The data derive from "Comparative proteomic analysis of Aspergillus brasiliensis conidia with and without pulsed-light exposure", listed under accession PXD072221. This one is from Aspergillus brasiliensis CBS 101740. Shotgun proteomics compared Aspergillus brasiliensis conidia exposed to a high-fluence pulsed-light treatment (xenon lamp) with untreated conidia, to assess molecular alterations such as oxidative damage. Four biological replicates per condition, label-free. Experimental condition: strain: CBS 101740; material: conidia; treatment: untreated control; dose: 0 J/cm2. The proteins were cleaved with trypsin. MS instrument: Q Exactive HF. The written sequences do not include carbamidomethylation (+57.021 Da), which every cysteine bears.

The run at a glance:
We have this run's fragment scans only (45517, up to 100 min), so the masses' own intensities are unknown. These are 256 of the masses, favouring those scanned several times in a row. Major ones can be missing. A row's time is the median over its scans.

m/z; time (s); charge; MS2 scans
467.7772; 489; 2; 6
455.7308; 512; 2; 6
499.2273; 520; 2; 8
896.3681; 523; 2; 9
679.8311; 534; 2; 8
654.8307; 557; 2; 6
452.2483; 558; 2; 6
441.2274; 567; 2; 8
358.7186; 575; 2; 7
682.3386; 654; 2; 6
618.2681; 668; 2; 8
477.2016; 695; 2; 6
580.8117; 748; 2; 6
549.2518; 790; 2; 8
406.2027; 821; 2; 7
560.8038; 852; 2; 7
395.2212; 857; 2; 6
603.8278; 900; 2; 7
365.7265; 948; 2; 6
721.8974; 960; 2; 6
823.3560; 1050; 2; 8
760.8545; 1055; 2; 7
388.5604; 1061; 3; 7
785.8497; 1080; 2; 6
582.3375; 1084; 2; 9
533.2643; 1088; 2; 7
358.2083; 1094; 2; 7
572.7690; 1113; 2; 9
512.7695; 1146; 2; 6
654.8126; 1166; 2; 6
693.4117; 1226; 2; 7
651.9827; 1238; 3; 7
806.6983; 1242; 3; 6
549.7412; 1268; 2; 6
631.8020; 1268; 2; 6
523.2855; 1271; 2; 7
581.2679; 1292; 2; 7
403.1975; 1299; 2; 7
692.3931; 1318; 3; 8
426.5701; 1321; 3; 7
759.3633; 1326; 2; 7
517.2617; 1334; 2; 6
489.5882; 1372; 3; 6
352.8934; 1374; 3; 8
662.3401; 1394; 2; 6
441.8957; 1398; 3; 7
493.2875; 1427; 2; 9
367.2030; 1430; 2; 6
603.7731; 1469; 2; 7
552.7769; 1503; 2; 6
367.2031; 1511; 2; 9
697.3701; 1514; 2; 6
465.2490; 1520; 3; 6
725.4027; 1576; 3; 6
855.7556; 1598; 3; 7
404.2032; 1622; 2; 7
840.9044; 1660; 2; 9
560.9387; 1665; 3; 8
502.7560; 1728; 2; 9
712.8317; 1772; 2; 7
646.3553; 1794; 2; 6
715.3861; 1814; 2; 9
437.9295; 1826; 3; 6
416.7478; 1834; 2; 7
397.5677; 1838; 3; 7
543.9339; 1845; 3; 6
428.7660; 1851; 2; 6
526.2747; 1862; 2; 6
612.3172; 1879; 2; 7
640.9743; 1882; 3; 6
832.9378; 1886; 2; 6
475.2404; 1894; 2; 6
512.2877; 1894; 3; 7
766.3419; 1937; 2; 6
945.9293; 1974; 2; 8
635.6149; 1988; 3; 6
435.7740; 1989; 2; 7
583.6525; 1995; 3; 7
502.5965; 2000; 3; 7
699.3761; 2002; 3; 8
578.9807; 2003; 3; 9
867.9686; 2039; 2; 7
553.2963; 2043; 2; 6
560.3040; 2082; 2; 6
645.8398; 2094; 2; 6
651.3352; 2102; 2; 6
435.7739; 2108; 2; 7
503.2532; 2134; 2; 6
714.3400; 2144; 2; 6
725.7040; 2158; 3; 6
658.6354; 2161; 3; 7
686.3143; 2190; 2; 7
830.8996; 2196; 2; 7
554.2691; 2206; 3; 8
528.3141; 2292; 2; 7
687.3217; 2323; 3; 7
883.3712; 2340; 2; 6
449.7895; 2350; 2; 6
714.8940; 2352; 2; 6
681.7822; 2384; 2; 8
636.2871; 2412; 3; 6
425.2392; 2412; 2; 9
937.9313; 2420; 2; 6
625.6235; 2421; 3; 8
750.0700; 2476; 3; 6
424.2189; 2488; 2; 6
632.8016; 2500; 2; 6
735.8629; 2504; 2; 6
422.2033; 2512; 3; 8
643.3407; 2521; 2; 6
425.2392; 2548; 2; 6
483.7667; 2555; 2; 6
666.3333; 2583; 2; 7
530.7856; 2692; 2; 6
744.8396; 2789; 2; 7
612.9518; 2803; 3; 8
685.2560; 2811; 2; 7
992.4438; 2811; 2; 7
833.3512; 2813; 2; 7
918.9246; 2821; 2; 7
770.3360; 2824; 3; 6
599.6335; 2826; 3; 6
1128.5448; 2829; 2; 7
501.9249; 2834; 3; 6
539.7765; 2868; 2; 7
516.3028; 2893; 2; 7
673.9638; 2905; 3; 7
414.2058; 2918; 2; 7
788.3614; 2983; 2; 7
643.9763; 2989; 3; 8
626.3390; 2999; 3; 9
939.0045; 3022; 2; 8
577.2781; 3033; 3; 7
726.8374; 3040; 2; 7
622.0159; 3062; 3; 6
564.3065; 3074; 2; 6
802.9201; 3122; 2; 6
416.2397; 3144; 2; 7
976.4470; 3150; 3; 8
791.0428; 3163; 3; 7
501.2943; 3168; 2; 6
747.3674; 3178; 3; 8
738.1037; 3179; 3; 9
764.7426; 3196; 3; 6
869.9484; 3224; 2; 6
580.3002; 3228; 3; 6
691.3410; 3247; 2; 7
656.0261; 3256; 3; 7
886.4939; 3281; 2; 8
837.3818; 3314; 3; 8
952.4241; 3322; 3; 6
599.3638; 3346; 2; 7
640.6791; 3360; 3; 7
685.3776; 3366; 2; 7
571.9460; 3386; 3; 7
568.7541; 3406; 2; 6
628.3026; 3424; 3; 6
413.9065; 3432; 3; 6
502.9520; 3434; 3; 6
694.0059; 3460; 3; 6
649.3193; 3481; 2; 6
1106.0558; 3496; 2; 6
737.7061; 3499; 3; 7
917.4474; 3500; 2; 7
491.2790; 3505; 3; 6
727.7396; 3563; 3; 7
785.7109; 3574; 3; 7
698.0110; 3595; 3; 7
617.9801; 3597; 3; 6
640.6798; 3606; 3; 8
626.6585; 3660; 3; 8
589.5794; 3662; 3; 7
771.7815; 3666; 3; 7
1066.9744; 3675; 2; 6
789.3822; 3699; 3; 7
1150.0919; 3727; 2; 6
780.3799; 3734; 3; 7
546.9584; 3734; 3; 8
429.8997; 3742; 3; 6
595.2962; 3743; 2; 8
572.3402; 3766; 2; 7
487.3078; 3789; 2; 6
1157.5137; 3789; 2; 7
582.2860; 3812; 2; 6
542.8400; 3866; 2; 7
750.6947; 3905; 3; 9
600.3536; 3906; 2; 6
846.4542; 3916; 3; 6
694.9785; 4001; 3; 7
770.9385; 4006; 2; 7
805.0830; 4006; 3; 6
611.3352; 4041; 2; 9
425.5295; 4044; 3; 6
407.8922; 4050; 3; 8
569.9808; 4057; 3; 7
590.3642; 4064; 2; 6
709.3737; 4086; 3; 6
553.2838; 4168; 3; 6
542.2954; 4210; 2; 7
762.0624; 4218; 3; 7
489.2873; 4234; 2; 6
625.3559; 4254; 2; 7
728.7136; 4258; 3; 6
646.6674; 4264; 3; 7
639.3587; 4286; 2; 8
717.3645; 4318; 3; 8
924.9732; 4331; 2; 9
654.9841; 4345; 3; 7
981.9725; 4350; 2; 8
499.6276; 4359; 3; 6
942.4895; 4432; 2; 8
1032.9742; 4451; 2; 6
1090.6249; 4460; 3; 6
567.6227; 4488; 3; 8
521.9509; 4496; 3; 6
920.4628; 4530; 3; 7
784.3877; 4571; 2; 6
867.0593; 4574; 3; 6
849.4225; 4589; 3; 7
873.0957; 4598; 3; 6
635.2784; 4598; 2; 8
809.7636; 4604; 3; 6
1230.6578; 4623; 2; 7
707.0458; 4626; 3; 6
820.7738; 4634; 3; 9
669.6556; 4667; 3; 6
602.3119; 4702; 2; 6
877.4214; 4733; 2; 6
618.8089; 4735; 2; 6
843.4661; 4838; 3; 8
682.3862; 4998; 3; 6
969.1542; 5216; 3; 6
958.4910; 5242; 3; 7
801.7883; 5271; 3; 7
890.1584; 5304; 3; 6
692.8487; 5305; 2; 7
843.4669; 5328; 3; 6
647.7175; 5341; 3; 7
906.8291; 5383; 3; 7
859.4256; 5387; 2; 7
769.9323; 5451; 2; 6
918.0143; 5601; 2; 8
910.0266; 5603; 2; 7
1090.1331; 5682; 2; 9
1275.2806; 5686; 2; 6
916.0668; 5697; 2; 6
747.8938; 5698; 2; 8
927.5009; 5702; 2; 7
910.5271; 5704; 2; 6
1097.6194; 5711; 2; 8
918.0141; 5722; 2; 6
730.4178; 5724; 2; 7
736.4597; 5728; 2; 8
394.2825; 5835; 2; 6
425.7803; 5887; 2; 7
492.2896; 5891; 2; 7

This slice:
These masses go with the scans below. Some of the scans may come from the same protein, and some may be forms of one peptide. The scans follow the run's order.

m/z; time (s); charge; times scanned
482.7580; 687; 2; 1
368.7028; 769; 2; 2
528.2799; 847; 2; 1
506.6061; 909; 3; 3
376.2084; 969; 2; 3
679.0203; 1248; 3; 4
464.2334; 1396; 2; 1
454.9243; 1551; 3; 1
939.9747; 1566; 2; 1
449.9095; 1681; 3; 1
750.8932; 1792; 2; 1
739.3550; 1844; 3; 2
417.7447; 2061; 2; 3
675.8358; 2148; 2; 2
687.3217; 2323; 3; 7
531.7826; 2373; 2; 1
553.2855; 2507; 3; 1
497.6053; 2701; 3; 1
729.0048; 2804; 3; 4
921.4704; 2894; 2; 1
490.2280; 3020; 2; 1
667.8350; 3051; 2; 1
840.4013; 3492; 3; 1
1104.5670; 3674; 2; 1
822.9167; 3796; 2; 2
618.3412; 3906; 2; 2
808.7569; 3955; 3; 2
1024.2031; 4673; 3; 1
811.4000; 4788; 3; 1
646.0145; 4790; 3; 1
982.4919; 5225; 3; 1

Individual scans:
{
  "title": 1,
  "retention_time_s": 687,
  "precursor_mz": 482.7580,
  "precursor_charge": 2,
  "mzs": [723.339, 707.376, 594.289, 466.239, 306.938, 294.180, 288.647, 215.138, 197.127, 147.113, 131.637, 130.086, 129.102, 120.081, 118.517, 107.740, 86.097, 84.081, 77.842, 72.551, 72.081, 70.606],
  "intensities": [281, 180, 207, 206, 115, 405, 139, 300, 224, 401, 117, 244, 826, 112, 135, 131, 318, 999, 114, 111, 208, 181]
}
Fragment matches:
y1 147.113
y2 294.180
y5 594.289
y6 707.376
y1-H2O 129.102
y1-NH3 130.086
y5-H2O^2+ 288.647
Imm-K-NH3 84.081
Imm-L/I 86.097
Imm-F 120.081
Possible sequences:
1. KELGQDFK 99%

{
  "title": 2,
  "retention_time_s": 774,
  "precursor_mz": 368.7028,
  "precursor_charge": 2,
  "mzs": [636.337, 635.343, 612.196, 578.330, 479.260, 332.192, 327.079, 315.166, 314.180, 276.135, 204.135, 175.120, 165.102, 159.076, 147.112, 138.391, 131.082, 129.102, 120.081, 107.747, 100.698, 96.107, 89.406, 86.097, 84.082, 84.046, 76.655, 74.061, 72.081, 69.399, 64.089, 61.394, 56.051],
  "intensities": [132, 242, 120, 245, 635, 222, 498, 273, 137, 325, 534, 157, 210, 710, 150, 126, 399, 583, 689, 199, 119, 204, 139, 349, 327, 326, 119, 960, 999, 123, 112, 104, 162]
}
Fragment matches:
y1 147.112
y2 204.135
y3 332.192
y4 479.260
y5 578.330
y6 635.343
b2 159.076
y1-H2O 129.102
y3-H2O 314.180
y3-NH3 315.166
a1 74.061
a2 131.082
internal-FQ 276.135
Imm-V 72.081
Imm-Q-NH3 84.046
Imm-K-NH3 84.082
Imm-F 120.081
Possible sequences:
1. TGVFQGK 99%

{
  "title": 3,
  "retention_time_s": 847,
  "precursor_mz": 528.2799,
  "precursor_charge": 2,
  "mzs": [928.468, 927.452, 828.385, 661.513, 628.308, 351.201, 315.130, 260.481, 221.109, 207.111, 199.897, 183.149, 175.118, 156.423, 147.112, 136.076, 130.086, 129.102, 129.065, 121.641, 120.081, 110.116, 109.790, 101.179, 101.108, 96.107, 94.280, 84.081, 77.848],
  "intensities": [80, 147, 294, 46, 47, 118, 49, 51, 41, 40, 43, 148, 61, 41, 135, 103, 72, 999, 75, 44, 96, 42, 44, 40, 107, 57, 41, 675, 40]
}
Fragment matches:
y1 147.112
y3 351.201
y5 628.308
y7 828.385
y8 927.452
y1-H2O 129.102
y1-NH3 130.086
a1 101.108
internal-AEN 315.130
Imm-K-NH3 84.081
Imm-F 120.081
Imm-Y 136.076
Possible sequences:
1. KVAENYGFK 99%

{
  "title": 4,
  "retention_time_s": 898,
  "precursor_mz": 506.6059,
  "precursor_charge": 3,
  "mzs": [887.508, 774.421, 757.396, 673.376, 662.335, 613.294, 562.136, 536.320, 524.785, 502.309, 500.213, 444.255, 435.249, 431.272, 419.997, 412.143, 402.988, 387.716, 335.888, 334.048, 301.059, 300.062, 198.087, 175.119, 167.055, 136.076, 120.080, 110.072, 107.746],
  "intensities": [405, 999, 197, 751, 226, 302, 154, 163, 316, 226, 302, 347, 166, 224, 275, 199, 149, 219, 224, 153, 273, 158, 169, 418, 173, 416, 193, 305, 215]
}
Fragment matches:
y1 175.119
y4 431.272
y5 502.309
y7 673.376
y8 774.421
y8^2+ 387.716
y9 887.508
y9^2+ 444.255
y11^2+ 536.320
y8-NH3 757.396
y9-H2O^2+ 435.249
b2-H2O 198.087
b6-H2O 500.213
b7-H2O 613.294
Possible sequences:
1. QSSGSALLTGNAGAKR 90%

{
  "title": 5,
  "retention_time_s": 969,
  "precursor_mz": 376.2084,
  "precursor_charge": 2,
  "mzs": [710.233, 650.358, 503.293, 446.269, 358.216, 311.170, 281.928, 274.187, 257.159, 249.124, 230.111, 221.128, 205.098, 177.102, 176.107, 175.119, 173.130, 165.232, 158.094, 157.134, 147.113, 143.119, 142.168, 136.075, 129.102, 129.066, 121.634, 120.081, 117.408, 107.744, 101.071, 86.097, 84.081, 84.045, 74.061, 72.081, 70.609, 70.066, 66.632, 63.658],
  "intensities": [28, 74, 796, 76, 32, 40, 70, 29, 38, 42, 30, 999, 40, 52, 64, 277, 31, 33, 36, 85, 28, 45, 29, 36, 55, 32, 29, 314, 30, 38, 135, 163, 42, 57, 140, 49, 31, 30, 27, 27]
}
Fragment matches:
y1 175.119
y2 274.187
y4 446.269
y5 503.293
y6 650.358
b2 249.124
y1-NH3 158.094
y2-NH3 257.159
a1 74.061
a2 221.128
internal-GA-CO 101.071
internal-GA 129.066
internal-FG-CO 177.102
internal-FG 205.098
internal-GAT 230.111
Imm-V 72.081
Imm-F 120.081
Possible sequences:
1. TFGATVR 98%

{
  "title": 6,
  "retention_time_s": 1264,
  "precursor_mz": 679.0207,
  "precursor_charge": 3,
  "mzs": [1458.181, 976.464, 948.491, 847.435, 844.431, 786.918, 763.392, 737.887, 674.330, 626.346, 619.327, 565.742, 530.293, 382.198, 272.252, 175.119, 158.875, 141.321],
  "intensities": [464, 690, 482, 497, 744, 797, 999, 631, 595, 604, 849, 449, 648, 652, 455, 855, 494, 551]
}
Fragment matches:
y1 175.119
y5 626.346
y6 763.392
y6^2+ 382.198
y9^2+ 530.293
b5 619.327
b7 847.435
b8 976.464
Possible sequences:
1. RFSLDVEEPAKHSNHLR 90%

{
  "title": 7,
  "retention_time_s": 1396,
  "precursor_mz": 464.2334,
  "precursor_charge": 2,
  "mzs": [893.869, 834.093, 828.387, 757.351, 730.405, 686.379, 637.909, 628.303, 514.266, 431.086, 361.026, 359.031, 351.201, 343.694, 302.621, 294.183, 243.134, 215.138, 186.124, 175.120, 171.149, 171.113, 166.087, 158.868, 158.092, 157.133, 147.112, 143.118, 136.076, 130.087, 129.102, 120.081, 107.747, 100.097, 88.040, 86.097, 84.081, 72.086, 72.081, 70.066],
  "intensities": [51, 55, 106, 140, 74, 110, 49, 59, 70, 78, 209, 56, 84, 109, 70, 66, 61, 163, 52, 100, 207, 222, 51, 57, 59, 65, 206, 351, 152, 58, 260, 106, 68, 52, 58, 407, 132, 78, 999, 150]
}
Relative to scan 3, the neutral mass is about 128.09 Da lighter. Shared peaks include that scan's y1, y3, y5 and y7.
Fragment matches:
y1 147.112
y2 294.183
y3 351.201
y4 514.266
y5 628.303
y6 757.351
y7 828.387
b2 171.113
y1-H2O 129.102
y1-NH3 130.087
a2 143.118
Imm-V 72.081
Imm-K-NH3 84.081
Imm-F 120.081
Imm-Y 136.076
Possible sequences:
1. VAENYGFK 99%

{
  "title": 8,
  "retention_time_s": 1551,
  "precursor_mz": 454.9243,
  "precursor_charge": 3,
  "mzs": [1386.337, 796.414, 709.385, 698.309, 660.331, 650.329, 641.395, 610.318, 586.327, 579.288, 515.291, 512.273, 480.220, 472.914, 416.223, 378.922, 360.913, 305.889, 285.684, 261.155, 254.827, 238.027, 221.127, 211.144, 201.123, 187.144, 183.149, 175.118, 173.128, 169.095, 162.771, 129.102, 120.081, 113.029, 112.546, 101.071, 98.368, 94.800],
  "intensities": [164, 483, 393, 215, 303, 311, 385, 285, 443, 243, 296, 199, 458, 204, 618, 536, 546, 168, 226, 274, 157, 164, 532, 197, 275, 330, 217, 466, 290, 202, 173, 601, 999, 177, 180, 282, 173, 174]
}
Fragment matches: nothing assigned
Possible sequences: unassigned

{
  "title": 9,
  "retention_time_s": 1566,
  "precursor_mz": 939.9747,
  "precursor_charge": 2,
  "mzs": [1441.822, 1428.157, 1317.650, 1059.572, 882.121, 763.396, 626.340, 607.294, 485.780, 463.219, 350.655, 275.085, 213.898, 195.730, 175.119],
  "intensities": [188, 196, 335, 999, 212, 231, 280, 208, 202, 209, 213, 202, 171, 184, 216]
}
Compared with scan 6, this peptide measures about 156.11 Da lighter. Shared peaks include that scan's y1, y5 and y6. Moved by the same mass: that scan's b5 to 463.219 (b4 here).
Fragment matches:
y1 175.119
y5 626.340
y6 763.396
y9 1059.572
y11 1317.650
b4 463.219
Possible sequences:
1. FSLDVEEPAKHSNHLR 90%

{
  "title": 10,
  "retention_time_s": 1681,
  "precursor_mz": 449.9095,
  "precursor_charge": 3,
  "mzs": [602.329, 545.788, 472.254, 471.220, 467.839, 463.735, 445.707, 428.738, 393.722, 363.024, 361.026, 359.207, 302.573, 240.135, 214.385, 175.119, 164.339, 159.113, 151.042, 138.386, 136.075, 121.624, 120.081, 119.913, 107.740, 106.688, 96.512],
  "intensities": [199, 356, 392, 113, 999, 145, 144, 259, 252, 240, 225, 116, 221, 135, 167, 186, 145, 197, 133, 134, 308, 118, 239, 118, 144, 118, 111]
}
Fragment matches:
y1 175.119
y7^2+ 428.738
y8^2+ 472.254
y9^2+ 545.788
y10^2+ 602.329
b3-H2O 240.135
Imm-F 120.081
Possible sequences:
1. GSLFSPNSNLRR 90%

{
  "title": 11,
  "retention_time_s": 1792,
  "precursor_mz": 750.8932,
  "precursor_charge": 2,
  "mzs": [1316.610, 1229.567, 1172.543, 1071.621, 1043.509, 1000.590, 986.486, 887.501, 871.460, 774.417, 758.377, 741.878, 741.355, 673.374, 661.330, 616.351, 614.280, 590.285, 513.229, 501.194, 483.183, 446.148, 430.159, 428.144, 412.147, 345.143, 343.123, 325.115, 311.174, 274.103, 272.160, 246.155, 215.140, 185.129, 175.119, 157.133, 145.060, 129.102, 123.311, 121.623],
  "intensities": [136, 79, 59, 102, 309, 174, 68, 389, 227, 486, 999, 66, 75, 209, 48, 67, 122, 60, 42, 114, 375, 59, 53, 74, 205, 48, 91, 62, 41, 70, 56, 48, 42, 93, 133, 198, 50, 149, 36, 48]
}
Relative to scan 4, this peptide measures about 17.02 Da lighter. The peaks in common include that scan's y1, y7, y8 and y9.
Fragment matches:
y1 175.119
y6 616.351
y7 673.374
y8 774.417
y9 887.501
y10 1000.590
y11 1071.621
b4 343.123
b5 430.159
b6 501.194
b7 614.280
b4-H2O 325.115
b5-H2O 412.147
b6-H2O 483.183
p-H2O^2+ 741.878
internal-SG 145.060
internal-AL-CO 157.133
internal-AL 185.129
internal-LT 215.140
internal-SAL 272.160
Possible sequences:
1. [Gln->pyro-Glu]-QSSGSALLTGNAGAKR 99%

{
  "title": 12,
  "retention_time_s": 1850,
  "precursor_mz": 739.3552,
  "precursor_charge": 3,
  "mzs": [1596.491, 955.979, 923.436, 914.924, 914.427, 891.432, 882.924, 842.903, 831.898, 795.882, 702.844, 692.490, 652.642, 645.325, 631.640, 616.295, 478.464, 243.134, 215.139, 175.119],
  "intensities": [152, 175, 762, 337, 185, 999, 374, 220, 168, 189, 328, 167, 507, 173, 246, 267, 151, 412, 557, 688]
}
Fragment matches:
y1 175.119
y10^2+ 645.325
y11^2+ 702.844
y13^2+ 795.882
y16^2+ 923.436
b2 243.134
y16-CH4SO^2+ 891.432
y16-H2O^2+ 914.427
y16-NH3^2+ 914.924
a2 215.139
Possible sequences:
1. LEQPSAADDSVGM[Oxidation]WERPRR 90%

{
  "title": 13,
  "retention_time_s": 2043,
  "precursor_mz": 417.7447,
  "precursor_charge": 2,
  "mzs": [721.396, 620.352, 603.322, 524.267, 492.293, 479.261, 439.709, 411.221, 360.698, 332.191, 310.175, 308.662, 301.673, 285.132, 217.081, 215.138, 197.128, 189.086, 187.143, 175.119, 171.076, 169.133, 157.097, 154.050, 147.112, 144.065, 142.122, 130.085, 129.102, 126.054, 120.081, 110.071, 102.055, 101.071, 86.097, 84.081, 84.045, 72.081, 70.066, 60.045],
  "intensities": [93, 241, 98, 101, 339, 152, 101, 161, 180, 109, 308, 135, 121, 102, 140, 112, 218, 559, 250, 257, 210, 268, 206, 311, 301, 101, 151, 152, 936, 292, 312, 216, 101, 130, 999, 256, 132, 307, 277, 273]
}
Fragment matches:
y1 175.119
y4 492.293
y5 620.352
y6 721.396
b2 215.138
y5-NH3 603.322
b2-H2O 197.128
a2 187.143
Imm-Q-NH3 84.045
Imm-L/I 86.097
Imm-Q 101.071
Imm-F 120.081
Possible sequences:
1. LTQGLFR 95%

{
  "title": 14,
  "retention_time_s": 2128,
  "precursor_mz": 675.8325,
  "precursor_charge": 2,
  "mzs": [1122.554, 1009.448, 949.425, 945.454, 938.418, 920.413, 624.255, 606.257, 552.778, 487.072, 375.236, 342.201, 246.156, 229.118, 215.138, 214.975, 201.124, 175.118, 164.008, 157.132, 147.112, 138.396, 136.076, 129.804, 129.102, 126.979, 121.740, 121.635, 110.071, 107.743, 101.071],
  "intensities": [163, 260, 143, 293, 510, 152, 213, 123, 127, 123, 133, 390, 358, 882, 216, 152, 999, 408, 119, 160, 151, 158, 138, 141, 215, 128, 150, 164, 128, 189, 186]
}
Fragment matches:
y1 147.112
y5 624.255
y8 938.418
y9 1009.448
y10 1122.554
b2 229.118
b3 342.201
y1-H2O 129.102
y5-H2O 606.257
y8-H2O 920.413
y9-CH4SO 945.454
y10-H2O^2+ 552.778
a2 201.124
Imm-Q 101.071
Possible sequences:
1. DILASQVQDM[Oxidation]SK 90%

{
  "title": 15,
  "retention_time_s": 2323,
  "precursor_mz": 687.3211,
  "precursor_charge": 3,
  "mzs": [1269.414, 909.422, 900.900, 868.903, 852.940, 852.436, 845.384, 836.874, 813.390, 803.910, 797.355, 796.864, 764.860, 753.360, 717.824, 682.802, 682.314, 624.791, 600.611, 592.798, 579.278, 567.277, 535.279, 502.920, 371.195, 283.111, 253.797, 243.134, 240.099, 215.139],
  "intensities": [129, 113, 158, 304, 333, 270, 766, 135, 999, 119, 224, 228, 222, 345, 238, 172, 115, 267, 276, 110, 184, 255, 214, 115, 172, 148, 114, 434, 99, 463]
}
Against scan 12, the neutral mass is about 156.10 Da lighter. Shared peaks include scan 12's b2. Moved by the same mass, divided by the ion's charge: that scan's y10^2+ to 567.277 (y9^2+ here), y11^2+ to 624.791 (y10^2+ here), y13^2+ to 717.824 (y12^2+ here), y16^2+ to 845.384 (y15^2+ here).
Fragment matches:
y9^2+ 567.277
y10^2+ 624.791
y11^2+ 682.314
y12^2+ 717.824
y14^2+ 796.864
y15^2+ 845.384
y16^2+ 909.422
b2 243.134
b3 371.195
y9-CH4SO^2+ 535.279
y10-CH4SO^2+ 592.798
y14-CH4SO^2+ 764.860
y15-CH4SO^2+ 813.390
y15-NH3^2+ 836.874
y16-NH3^2+ 900.900
a2 215.139
Possible sequences:
1. LEQPSAADDSVGM[Oxidation]WERPR 90%

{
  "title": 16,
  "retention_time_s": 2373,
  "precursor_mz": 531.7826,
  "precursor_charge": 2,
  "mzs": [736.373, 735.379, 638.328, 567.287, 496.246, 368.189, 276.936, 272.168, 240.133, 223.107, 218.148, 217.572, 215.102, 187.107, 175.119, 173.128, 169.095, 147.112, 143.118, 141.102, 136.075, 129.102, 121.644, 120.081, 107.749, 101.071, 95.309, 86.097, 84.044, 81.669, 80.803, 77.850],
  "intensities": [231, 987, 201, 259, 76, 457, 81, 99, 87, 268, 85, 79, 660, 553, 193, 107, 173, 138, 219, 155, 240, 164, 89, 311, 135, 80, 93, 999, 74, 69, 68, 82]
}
Fragment matches:
y1 175.119
y4 496.246
y5 567.287
y6 638.328
y7 735.379
y7^2+ 368.189
b2 215.102
a2 187.107
internal-PA-CO 141.102
internal-PA 169.095
internal-PAA 240.133
Imm-L/I 86.097
Imm-Y 136.075
Possible sequences:
1. DVLPAAYSAR 99%

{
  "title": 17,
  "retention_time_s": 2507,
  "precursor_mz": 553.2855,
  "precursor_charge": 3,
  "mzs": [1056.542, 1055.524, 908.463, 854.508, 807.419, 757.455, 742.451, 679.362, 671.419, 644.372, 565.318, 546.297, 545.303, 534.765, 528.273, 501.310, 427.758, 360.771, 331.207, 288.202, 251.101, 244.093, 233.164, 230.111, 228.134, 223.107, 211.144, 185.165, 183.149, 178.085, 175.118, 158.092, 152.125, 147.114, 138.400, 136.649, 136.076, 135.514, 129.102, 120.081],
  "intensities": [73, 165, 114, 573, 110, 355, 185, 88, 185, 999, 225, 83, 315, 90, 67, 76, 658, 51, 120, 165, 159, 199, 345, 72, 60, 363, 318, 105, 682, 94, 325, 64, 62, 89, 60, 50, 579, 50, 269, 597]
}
Fragment matches:
y1 175.118
y3 331.207
y5 565.318
y6 679.362
y7 807.419
y8 908.463
y9 1055.524
y9^2+ 528.273
y1-NH3 158.092
a2 233.164
Imm-F 120.081
Possible sequences:
1. FIDQVFTQNPHGVR 99%
Further peaks fit a co-eluting peptide: YSPIVQELR, charge 2, m/z 552.81; its peaks: b2 251.101, y2 288.202, y4 545.303, y5 644.372, y6 757.455, y7 854.508

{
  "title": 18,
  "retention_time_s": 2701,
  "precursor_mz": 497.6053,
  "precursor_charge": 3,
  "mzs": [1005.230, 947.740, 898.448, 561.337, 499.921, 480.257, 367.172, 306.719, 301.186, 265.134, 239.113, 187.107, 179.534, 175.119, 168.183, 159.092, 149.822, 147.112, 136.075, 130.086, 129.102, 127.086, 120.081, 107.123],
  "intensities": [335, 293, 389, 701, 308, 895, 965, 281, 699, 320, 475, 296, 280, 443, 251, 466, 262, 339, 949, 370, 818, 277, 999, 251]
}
Fragment matches:
y1 147.112
y3 301.186
y5 561.337
b2 239.113
b3 367.172
b4 480.257
y1-H2O 129.102
y1-NH3 130.086
Imm-F 120.081
Imm-Y 136.075
Possible sequences:
1. THQIISSYFIGPK 99%

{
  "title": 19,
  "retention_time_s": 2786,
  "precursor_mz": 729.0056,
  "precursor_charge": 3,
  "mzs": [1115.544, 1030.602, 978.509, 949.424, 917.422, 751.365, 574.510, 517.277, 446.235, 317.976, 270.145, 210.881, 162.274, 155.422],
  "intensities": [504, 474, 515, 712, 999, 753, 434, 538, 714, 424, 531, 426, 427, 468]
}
Fragment matches:
y4 446.235
y5 517.277
y7 751.365
y9 978.509
y10 1115.544
y17^2+ 949.424
y17-CH4SO^2+ 917.422
b3-H2O 270.145
Possible sequences:
1. SSISDAAQYM[Oxidation]HNLSFAPSSR 90%

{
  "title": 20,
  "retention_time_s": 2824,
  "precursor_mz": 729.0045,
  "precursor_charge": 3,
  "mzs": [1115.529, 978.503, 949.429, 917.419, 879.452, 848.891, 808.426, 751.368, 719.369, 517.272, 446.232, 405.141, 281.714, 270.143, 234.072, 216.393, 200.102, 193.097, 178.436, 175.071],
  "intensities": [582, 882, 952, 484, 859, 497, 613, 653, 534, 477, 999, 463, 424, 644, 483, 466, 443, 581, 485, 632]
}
The same precursor as scan 19. Shared peaks include scan 19's y4, y5, y7, y9 and y17^2+.
Fragment matches:
y4 446.232
y5 517.272
y7 751.368
y9 978.503
y17^2+ 949.429
b2 175.071
b3-H2O 270.143
internal-AQ 200.102
Possible sequences:
1. SSISDAAQYM[Oxidation]HNLSFAPSSR 90%

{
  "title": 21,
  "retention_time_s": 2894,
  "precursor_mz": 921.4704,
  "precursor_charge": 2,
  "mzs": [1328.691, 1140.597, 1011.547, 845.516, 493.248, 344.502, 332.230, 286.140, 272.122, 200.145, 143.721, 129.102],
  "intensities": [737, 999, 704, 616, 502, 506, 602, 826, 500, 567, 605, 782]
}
Fragment matches:
y3 332.230
y9 1011.547
y10 1140.597
y12 1328.691
b3 286.140
y1-H2O 129.102
internal-DGV 272.122
Possible sequences:
1. IDGVESTEAANFYLGKK 90%

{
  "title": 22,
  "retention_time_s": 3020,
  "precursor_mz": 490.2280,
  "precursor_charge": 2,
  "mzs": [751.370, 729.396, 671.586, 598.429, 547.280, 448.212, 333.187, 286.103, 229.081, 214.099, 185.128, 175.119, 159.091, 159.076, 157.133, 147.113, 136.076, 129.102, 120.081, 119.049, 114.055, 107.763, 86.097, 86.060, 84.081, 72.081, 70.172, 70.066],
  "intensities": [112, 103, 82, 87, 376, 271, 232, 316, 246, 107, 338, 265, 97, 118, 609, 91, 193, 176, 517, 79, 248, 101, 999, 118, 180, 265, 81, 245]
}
Fragment matches:
y1 175.119
y3 333.187
y4 448.212
y5 547.280
y7 751.370
b1 114.055
b2 229.081
b3 286.103
a1 86.060
internal-AS 159.076
Imm-V 72.081
Imm-F 120.081
Possible sequences:
1. [Acetyl]-ADGFVDASR 99%

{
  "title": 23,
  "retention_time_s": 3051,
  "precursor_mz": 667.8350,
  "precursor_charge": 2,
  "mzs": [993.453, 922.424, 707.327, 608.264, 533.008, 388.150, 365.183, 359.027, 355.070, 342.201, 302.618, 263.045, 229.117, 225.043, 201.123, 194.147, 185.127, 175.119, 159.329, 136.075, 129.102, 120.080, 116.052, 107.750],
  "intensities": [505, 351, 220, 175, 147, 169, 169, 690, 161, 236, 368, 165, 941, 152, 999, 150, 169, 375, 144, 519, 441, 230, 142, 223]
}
Relative to scan 14, this peptide measures about 15.99 Da lighter. The peaks in common include scan 14's b2 and b3. Shifted by that mass: that scan's y5 to 608.264, y8 to 922.424, y9 to 993.453.
Fragment matches:
y3 365.183
y5 608.264
y6 707.327
y8 922.424
y9 993.453
b2 229.117
b3 342.201
y1-H2O 129.102
a2 201.123
internal-LA 185.127
Possible sequences:
1. DILASQVQDMSK 99%

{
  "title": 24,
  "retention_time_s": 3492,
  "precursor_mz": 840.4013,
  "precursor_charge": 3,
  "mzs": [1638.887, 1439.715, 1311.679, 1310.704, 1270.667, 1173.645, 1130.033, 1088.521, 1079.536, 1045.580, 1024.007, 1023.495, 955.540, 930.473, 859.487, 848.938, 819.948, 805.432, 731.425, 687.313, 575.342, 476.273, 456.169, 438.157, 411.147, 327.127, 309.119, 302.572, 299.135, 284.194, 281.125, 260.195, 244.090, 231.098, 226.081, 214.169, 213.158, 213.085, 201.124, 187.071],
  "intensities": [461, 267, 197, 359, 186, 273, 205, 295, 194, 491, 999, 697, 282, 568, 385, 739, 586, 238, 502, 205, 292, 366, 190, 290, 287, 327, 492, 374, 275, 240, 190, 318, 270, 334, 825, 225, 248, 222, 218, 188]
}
Fragment matches:
y2 260.195
y4 476.273
y5 575.342
y7 731.425
y8 859.487
y10 1045.580
y11 1173.645
y12 1310.704
y13 1439.715
y15^2+ 805.432
y16^2+ 848.938
y17^2+ 930.473
y19^2+ 1023.495
b2 244.090
y20-NH3^2+ 1079.536
y21-NH3^2+ 1130.033
b2-H2O 226.081
b3-H2O 327.127
b4-H2O 456.169
internal-EG 187.071
internal-SL 201.124
internal-TE-H2O 213.085
internal-TE 231.098
Possible sequences:
1. ENTEGEYSGLEHQSVQGVVESLK 99%

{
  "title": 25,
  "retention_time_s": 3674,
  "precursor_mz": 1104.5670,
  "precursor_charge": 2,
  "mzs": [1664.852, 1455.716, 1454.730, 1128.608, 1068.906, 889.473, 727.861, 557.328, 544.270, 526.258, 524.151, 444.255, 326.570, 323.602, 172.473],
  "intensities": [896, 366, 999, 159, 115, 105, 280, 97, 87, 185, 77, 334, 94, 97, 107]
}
Fragment matches:
y4 444.255
y11 1128.608
y14 1454.730
y14^2+ 727.861
y16 1664.852
y17^2+ 889.473
b7 544.270
b7-H2O 526.258
Possible sequences:
1. GSAAGSLPIPNDAGNTVEIPATR 60%

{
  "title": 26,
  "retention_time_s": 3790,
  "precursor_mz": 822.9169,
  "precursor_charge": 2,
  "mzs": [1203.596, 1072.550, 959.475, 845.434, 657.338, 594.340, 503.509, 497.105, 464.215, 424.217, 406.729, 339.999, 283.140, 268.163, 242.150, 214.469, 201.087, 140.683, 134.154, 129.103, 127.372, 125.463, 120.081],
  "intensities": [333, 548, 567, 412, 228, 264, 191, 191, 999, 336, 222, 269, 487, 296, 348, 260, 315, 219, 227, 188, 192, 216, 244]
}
Fragment matches:
y8 845.434
y9 959.475
y10 1072.550
y11 1203.596
b2 201.087
y1-H2O 129.103
b4-H2O 424.217
Possible sequences:
1. EALQMLNGDNELGIK 90%

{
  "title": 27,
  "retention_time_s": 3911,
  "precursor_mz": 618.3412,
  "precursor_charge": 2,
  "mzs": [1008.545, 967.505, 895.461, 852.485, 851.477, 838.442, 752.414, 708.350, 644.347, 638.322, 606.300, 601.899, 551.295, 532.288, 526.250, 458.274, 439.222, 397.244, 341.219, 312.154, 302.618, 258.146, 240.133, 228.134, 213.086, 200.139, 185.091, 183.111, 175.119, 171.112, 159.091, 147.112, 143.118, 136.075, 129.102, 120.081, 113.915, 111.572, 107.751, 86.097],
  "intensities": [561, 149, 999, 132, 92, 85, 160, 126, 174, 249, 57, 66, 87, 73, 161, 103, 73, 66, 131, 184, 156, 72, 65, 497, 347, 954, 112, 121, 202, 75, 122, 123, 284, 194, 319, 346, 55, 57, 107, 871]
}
Fragment matches:
y1 175.119
y5 551.295
y6 638.322
y8 838.442
y9 895.461
y10 1008.545
b2 228.134
b3 341.219
a2 200.139
internal-IG-CO 143.118
internal-IG 171.112
internal-IGS-H2O 240.133
internal-IGS 258.146
Imm-L/I 86.097
Imm-F 120.081
Possible sequences:
1. NLIGSLSASAFR 99%

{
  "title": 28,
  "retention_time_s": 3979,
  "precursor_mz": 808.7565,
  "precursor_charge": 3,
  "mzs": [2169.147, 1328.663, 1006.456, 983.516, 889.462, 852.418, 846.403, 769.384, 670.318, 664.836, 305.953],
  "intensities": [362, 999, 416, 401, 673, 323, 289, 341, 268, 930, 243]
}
Fragment matches:
y9 889.462
y14 1328.663
y14^2+ 664.836
b6 670.318
b7 769.384
b9 983.516
b8-H2O 852.418
Possible sequences:
1. YGGKYTVTLIPGDGIGAEVAESVK 60%

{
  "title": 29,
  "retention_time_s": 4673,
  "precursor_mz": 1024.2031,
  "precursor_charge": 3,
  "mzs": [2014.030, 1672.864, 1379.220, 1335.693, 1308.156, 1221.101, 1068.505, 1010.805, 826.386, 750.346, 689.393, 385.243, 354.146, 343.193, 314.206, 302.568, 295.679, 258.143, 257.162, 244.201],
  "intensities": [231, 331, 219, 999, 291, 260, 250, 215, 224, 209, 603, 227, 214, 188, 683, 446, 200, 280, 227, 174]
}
Fragment matches:
y6 689.393
y12 1335.693
y15 1672.864
b3 314.206
b4 385.243
y2-H2O 257.162
y2-NH3 258.143
y22-NH3^2+ 1221.101
Possible sequences:
1. SLLAAGVNEDNITVHTVPGSYELPFAVQK isolated at M+1 50%
2. SLLAAGVNEDN[Deamidated]ITVHTVPGSYELPFAVQK 5%
3. SLLAAGVN[Deamidated]EDNITVHTVPGSYELPFAVQK 5%
A deamidated peptide is hard to tell from a heavier isotope of the unmodified one.

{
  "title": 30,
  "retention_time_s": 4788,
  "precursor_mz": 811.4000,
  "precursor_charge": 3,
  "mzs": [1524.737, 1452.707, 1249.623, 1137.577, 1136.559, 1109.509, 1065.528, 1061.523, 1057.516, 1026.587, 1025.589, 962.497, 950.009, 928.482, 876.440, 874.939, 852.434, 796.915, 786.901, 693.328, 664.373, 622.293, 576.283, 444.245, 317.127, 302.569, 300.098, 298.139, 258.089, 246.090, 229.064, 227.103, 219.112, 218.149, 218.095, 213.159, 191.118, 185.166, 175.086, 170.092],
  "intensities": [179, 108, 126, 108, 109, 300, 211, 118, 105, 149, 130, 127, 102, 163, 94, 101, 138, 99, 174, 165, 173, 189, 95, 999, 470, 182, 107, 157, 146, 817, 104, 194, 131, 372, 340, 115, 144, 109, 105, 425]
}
Fragment matches:
y2 218.149
y4 444.245
y9 928.482
y10 1065.528
y11 1136.559
y17^2+ 874.939
y20^2+ 1057.516
b2 246.090
b3 317.127
b2-NH3 229.064
b3-NH3 300.098
a2 218.095
internal-VL-CO 185.166
internal-AF-CO 191.118
internal-VL 213.159
internal-AF 219.112
internal-PE 227.103
internal-PEA 298.139
Possible sequences:
1. NMAFAFDIDGVLAHGNEAIPEAK isolated at M+2 90%

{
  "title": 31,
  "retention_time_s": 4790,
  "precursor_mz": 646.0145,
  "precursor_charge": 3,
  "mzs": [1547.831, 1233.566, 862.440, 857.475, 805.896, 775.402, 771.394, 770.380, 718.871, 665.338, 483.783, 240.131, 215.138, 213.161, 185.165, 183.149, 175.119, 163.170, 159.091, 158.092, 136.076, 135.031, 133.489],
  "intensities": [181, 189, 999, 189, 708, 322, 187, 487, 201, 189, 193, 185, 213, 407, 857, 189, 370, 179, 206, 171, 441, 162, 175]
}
Fragment matches:
y1 175.119
y7^2+ 483.783
y12^2+ 770.380
y13^2+ 805.896
y14^2+ 862.440
b2 213.161
y1-NH3 158.092
a2 185.165
Possible sequences:
1. LVIATNENDILDRFFR 90%

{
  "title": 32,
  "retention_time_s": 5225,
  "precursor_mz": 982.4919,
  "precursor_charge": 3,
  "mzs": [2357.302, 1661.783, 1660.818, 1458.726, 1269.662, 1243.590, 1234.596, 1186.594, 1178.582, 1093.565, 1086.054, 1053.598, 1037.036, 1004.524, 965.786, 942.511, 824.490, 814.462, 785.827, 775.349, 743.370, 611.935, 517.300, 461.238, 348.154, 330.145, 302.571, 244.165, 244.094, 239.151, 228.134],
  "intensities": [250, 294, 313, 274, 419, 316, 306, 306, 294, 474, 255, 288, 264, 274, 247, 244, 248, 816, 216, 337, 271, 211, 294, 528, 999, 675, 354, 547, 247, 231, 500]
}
Fragment matches:
y4 517.300
y7 814.462
y8 942.511
y13 1458.726
y18^2+ 1004.524
y19^2+ 1086.054
y21^2+ 1178.582
b3 348.154
b4 461.238
b7 775.349
y22-NH3^2+ 1234.596
b3-H2O 330.145
internal-EN 244.094
Possible sequences:
1. [Acetyl]-ASFLENAYSLVHLDNTADQPSLQELK 90%

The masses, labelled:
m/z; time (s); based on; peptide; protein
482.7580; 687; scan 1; KELGQDFK; Uncharacterized protein (A0A1L9UTF4)
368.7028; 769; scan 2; TGVFQGK; Uncharacterized protein (A0A1L9UTF4)
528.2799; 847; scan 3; KVAENYGFK; Uncharacterized protein (A0A1L9UTF4)
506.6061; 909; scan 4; QSSGSALLTGNAGAKR; Nephrocystin 3-like N-terminal domain-containing protein (A0A1L9U5M6)
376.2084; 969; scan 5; TFGATVR; Ribosomal protein L35Ae (A0A1L9UVP2)
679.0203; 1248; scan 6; RFSLDVEEPAKHSNHLR; Nephrocystin 3-like N-terminal domain-containing protein (A0A1L9U5M6)
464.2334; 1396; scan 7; VAENYGFK; Uncharacterized protein (A0A1L9UTF4)
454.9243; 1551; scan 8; unknown; -
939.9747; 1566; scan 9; FSLDVEEPAKHSNHLR; Nephrocystin 3-like N-terminal domain-containing protein (A0A1L9U5M6)
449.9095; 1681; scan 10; GSLFSPNSNLRR; Major facilitator superfamily (MFS) profile domain-containing protein (A0A1L9UED9)
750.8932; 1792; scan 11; [Gln->pyro-Glu]-QSSGSALLTGNAGAKR; Nephrocystin 3-like N-terminal domain-containing protein (A0A1L9U5M6)
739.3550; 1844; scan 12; LEQPSAADDSVGM[Oxidation]WERPRR; Nephrocystin 3-like N-terminal domain-containing protein (A0A1L9U5M6)
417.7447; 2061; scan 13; LTQGLFR; Uncharacterized protein (A0A1L9UTF4)
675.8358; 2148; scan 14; DILASQVQDM[Oxidation]SK; Uncharacterized protein (A0A1L9UTF4)
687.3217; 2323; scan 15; LEQPSAADDSVGM[Oxidation]WERPR; Nephrocystin 3-like N-terminal domain-containing protein (A0A1L9U5M6)
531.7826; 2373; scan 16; DVLPAAYSAR; Peptidase S9 prolyl oligopeptidase catalytic domain-containing protein (A0A1L9UI18)
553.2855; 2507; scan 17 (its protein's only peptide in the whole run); FIDQVFTQNPHGVR; Xylulose 5-phosphate/Fructose 6-phosphate phosphoketolase N-terminal domain-containing protein (A0A1L9UX12) (rests on one peptide)
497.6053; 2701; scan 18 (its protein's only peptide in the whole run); THQIISSYFIGPK; L-tyrosine decarboxylase C-terminal domain-containing protein (A0A1L9V2J7) (rests on one peptide)
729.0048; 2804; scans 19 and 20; SSISDAAQYM[Oxidation]HNLSFAPSSR; Uncharacterized protein (A0A1L9UTF4)
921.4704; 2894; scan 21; IDGVESTEAANFYLGKK; Ribosomal protein L35Ae (A0A1L9UVP2)
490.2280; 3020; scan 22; [Acetyl]-ADGFVDASR; Major facilitator superfamily (MFS) profile domain-containing protein (A0A1L9UED9)
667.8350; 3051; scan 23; DILASQVQDMSK; Uncharacterized protein (A0A1L9UTF4)
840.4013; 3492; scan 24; ENTEGEYSGLEHQSVQGVVESLK; Isocitrate dehydrogenase [NAD] subunit 1, mitochondrial (A0A1L9UGJ5)
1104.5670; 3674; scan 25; GSAAGSLPIPNDAGNTVEIPATR (uncertain); Uncharacterized protein (A0A1L9UTF4), if the peptide is right
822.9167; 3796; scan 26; EALQMLNGDNELGIK; Uncharacterized protein (A0A1L9UTF4)
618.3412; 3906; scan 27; NLIGSLSASAFR; Velvet complex subunit B (A0A1L9UTC7)
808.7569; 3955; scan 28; YGGKYTVTLIPGDGIGAEVAESVK (uncertain); Isocitrate dehydrogenase [NAD] subunit 1, mitochondrial (A0A1L9UGJ5), if the peptide is right
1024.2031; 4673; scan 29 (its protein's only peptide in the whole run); SLLAAGVNEDNITVHTVPGSYELPFAVQK isolated at M+1 (only a guess); 6,7-dimethyl-8-ribityllumazine synthase (A0A1L9UGJ8), if the peptide is right (rests on one peptide)
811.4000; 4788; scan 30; NMAFAFDIDGVLAHGNEAIPEAK isolated at M+2; Uncharacterized protein (A0A1L9UTF4)
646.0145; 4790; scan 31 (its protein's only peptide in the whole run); LVIATNENDILDRFFR; Threonine synthase (A0A1L9UKJ6) (rests on one peptide)
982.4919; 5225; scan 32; [Acetyl]-ASFLENAYSLVHLDNTADQPSLQELK; Coatomer subunit beta (A0A1L9UQ15)

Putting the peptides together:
- Scans 1, 2, 3, 7, 13, 14, 19, 20, 23, 26 and 30: 9 peptides of Uncharacterized protein (ASPBRDRAFT_52813, A0A1L9UTF4). These scans cover residues 50-69, 104-115, 123-160, 223-231, 333-339, 417-423 and 449-456 of its 476 residues. Scan 25 may belong here too.
- Scans 4, 6, 9, 11, 12 and 15: 5 peptides of Nephrocystin 3-like N-terminal domain-containing protein (ASPBRDRAFT_162737, A0A1L9U5M6). These scans cover residues 1945-1995 of its 2001 residues.
- Scans 5 and 21: 2 peptides of Ribosomal protein L35Ae (ASPBRDRAFT_26215, A0A1L9UVP2). These scans cover residues 34-50 and 95-101 of its 109 residues.
- Scans 10 and 22: 2 peptides of Major facilitator superfamily (MFS) profile domain-containing protein (ASPBRDRAFT_56768, A0A1L9UED9). These scans cover residues 2-10 and 279-290 of its 534 residues.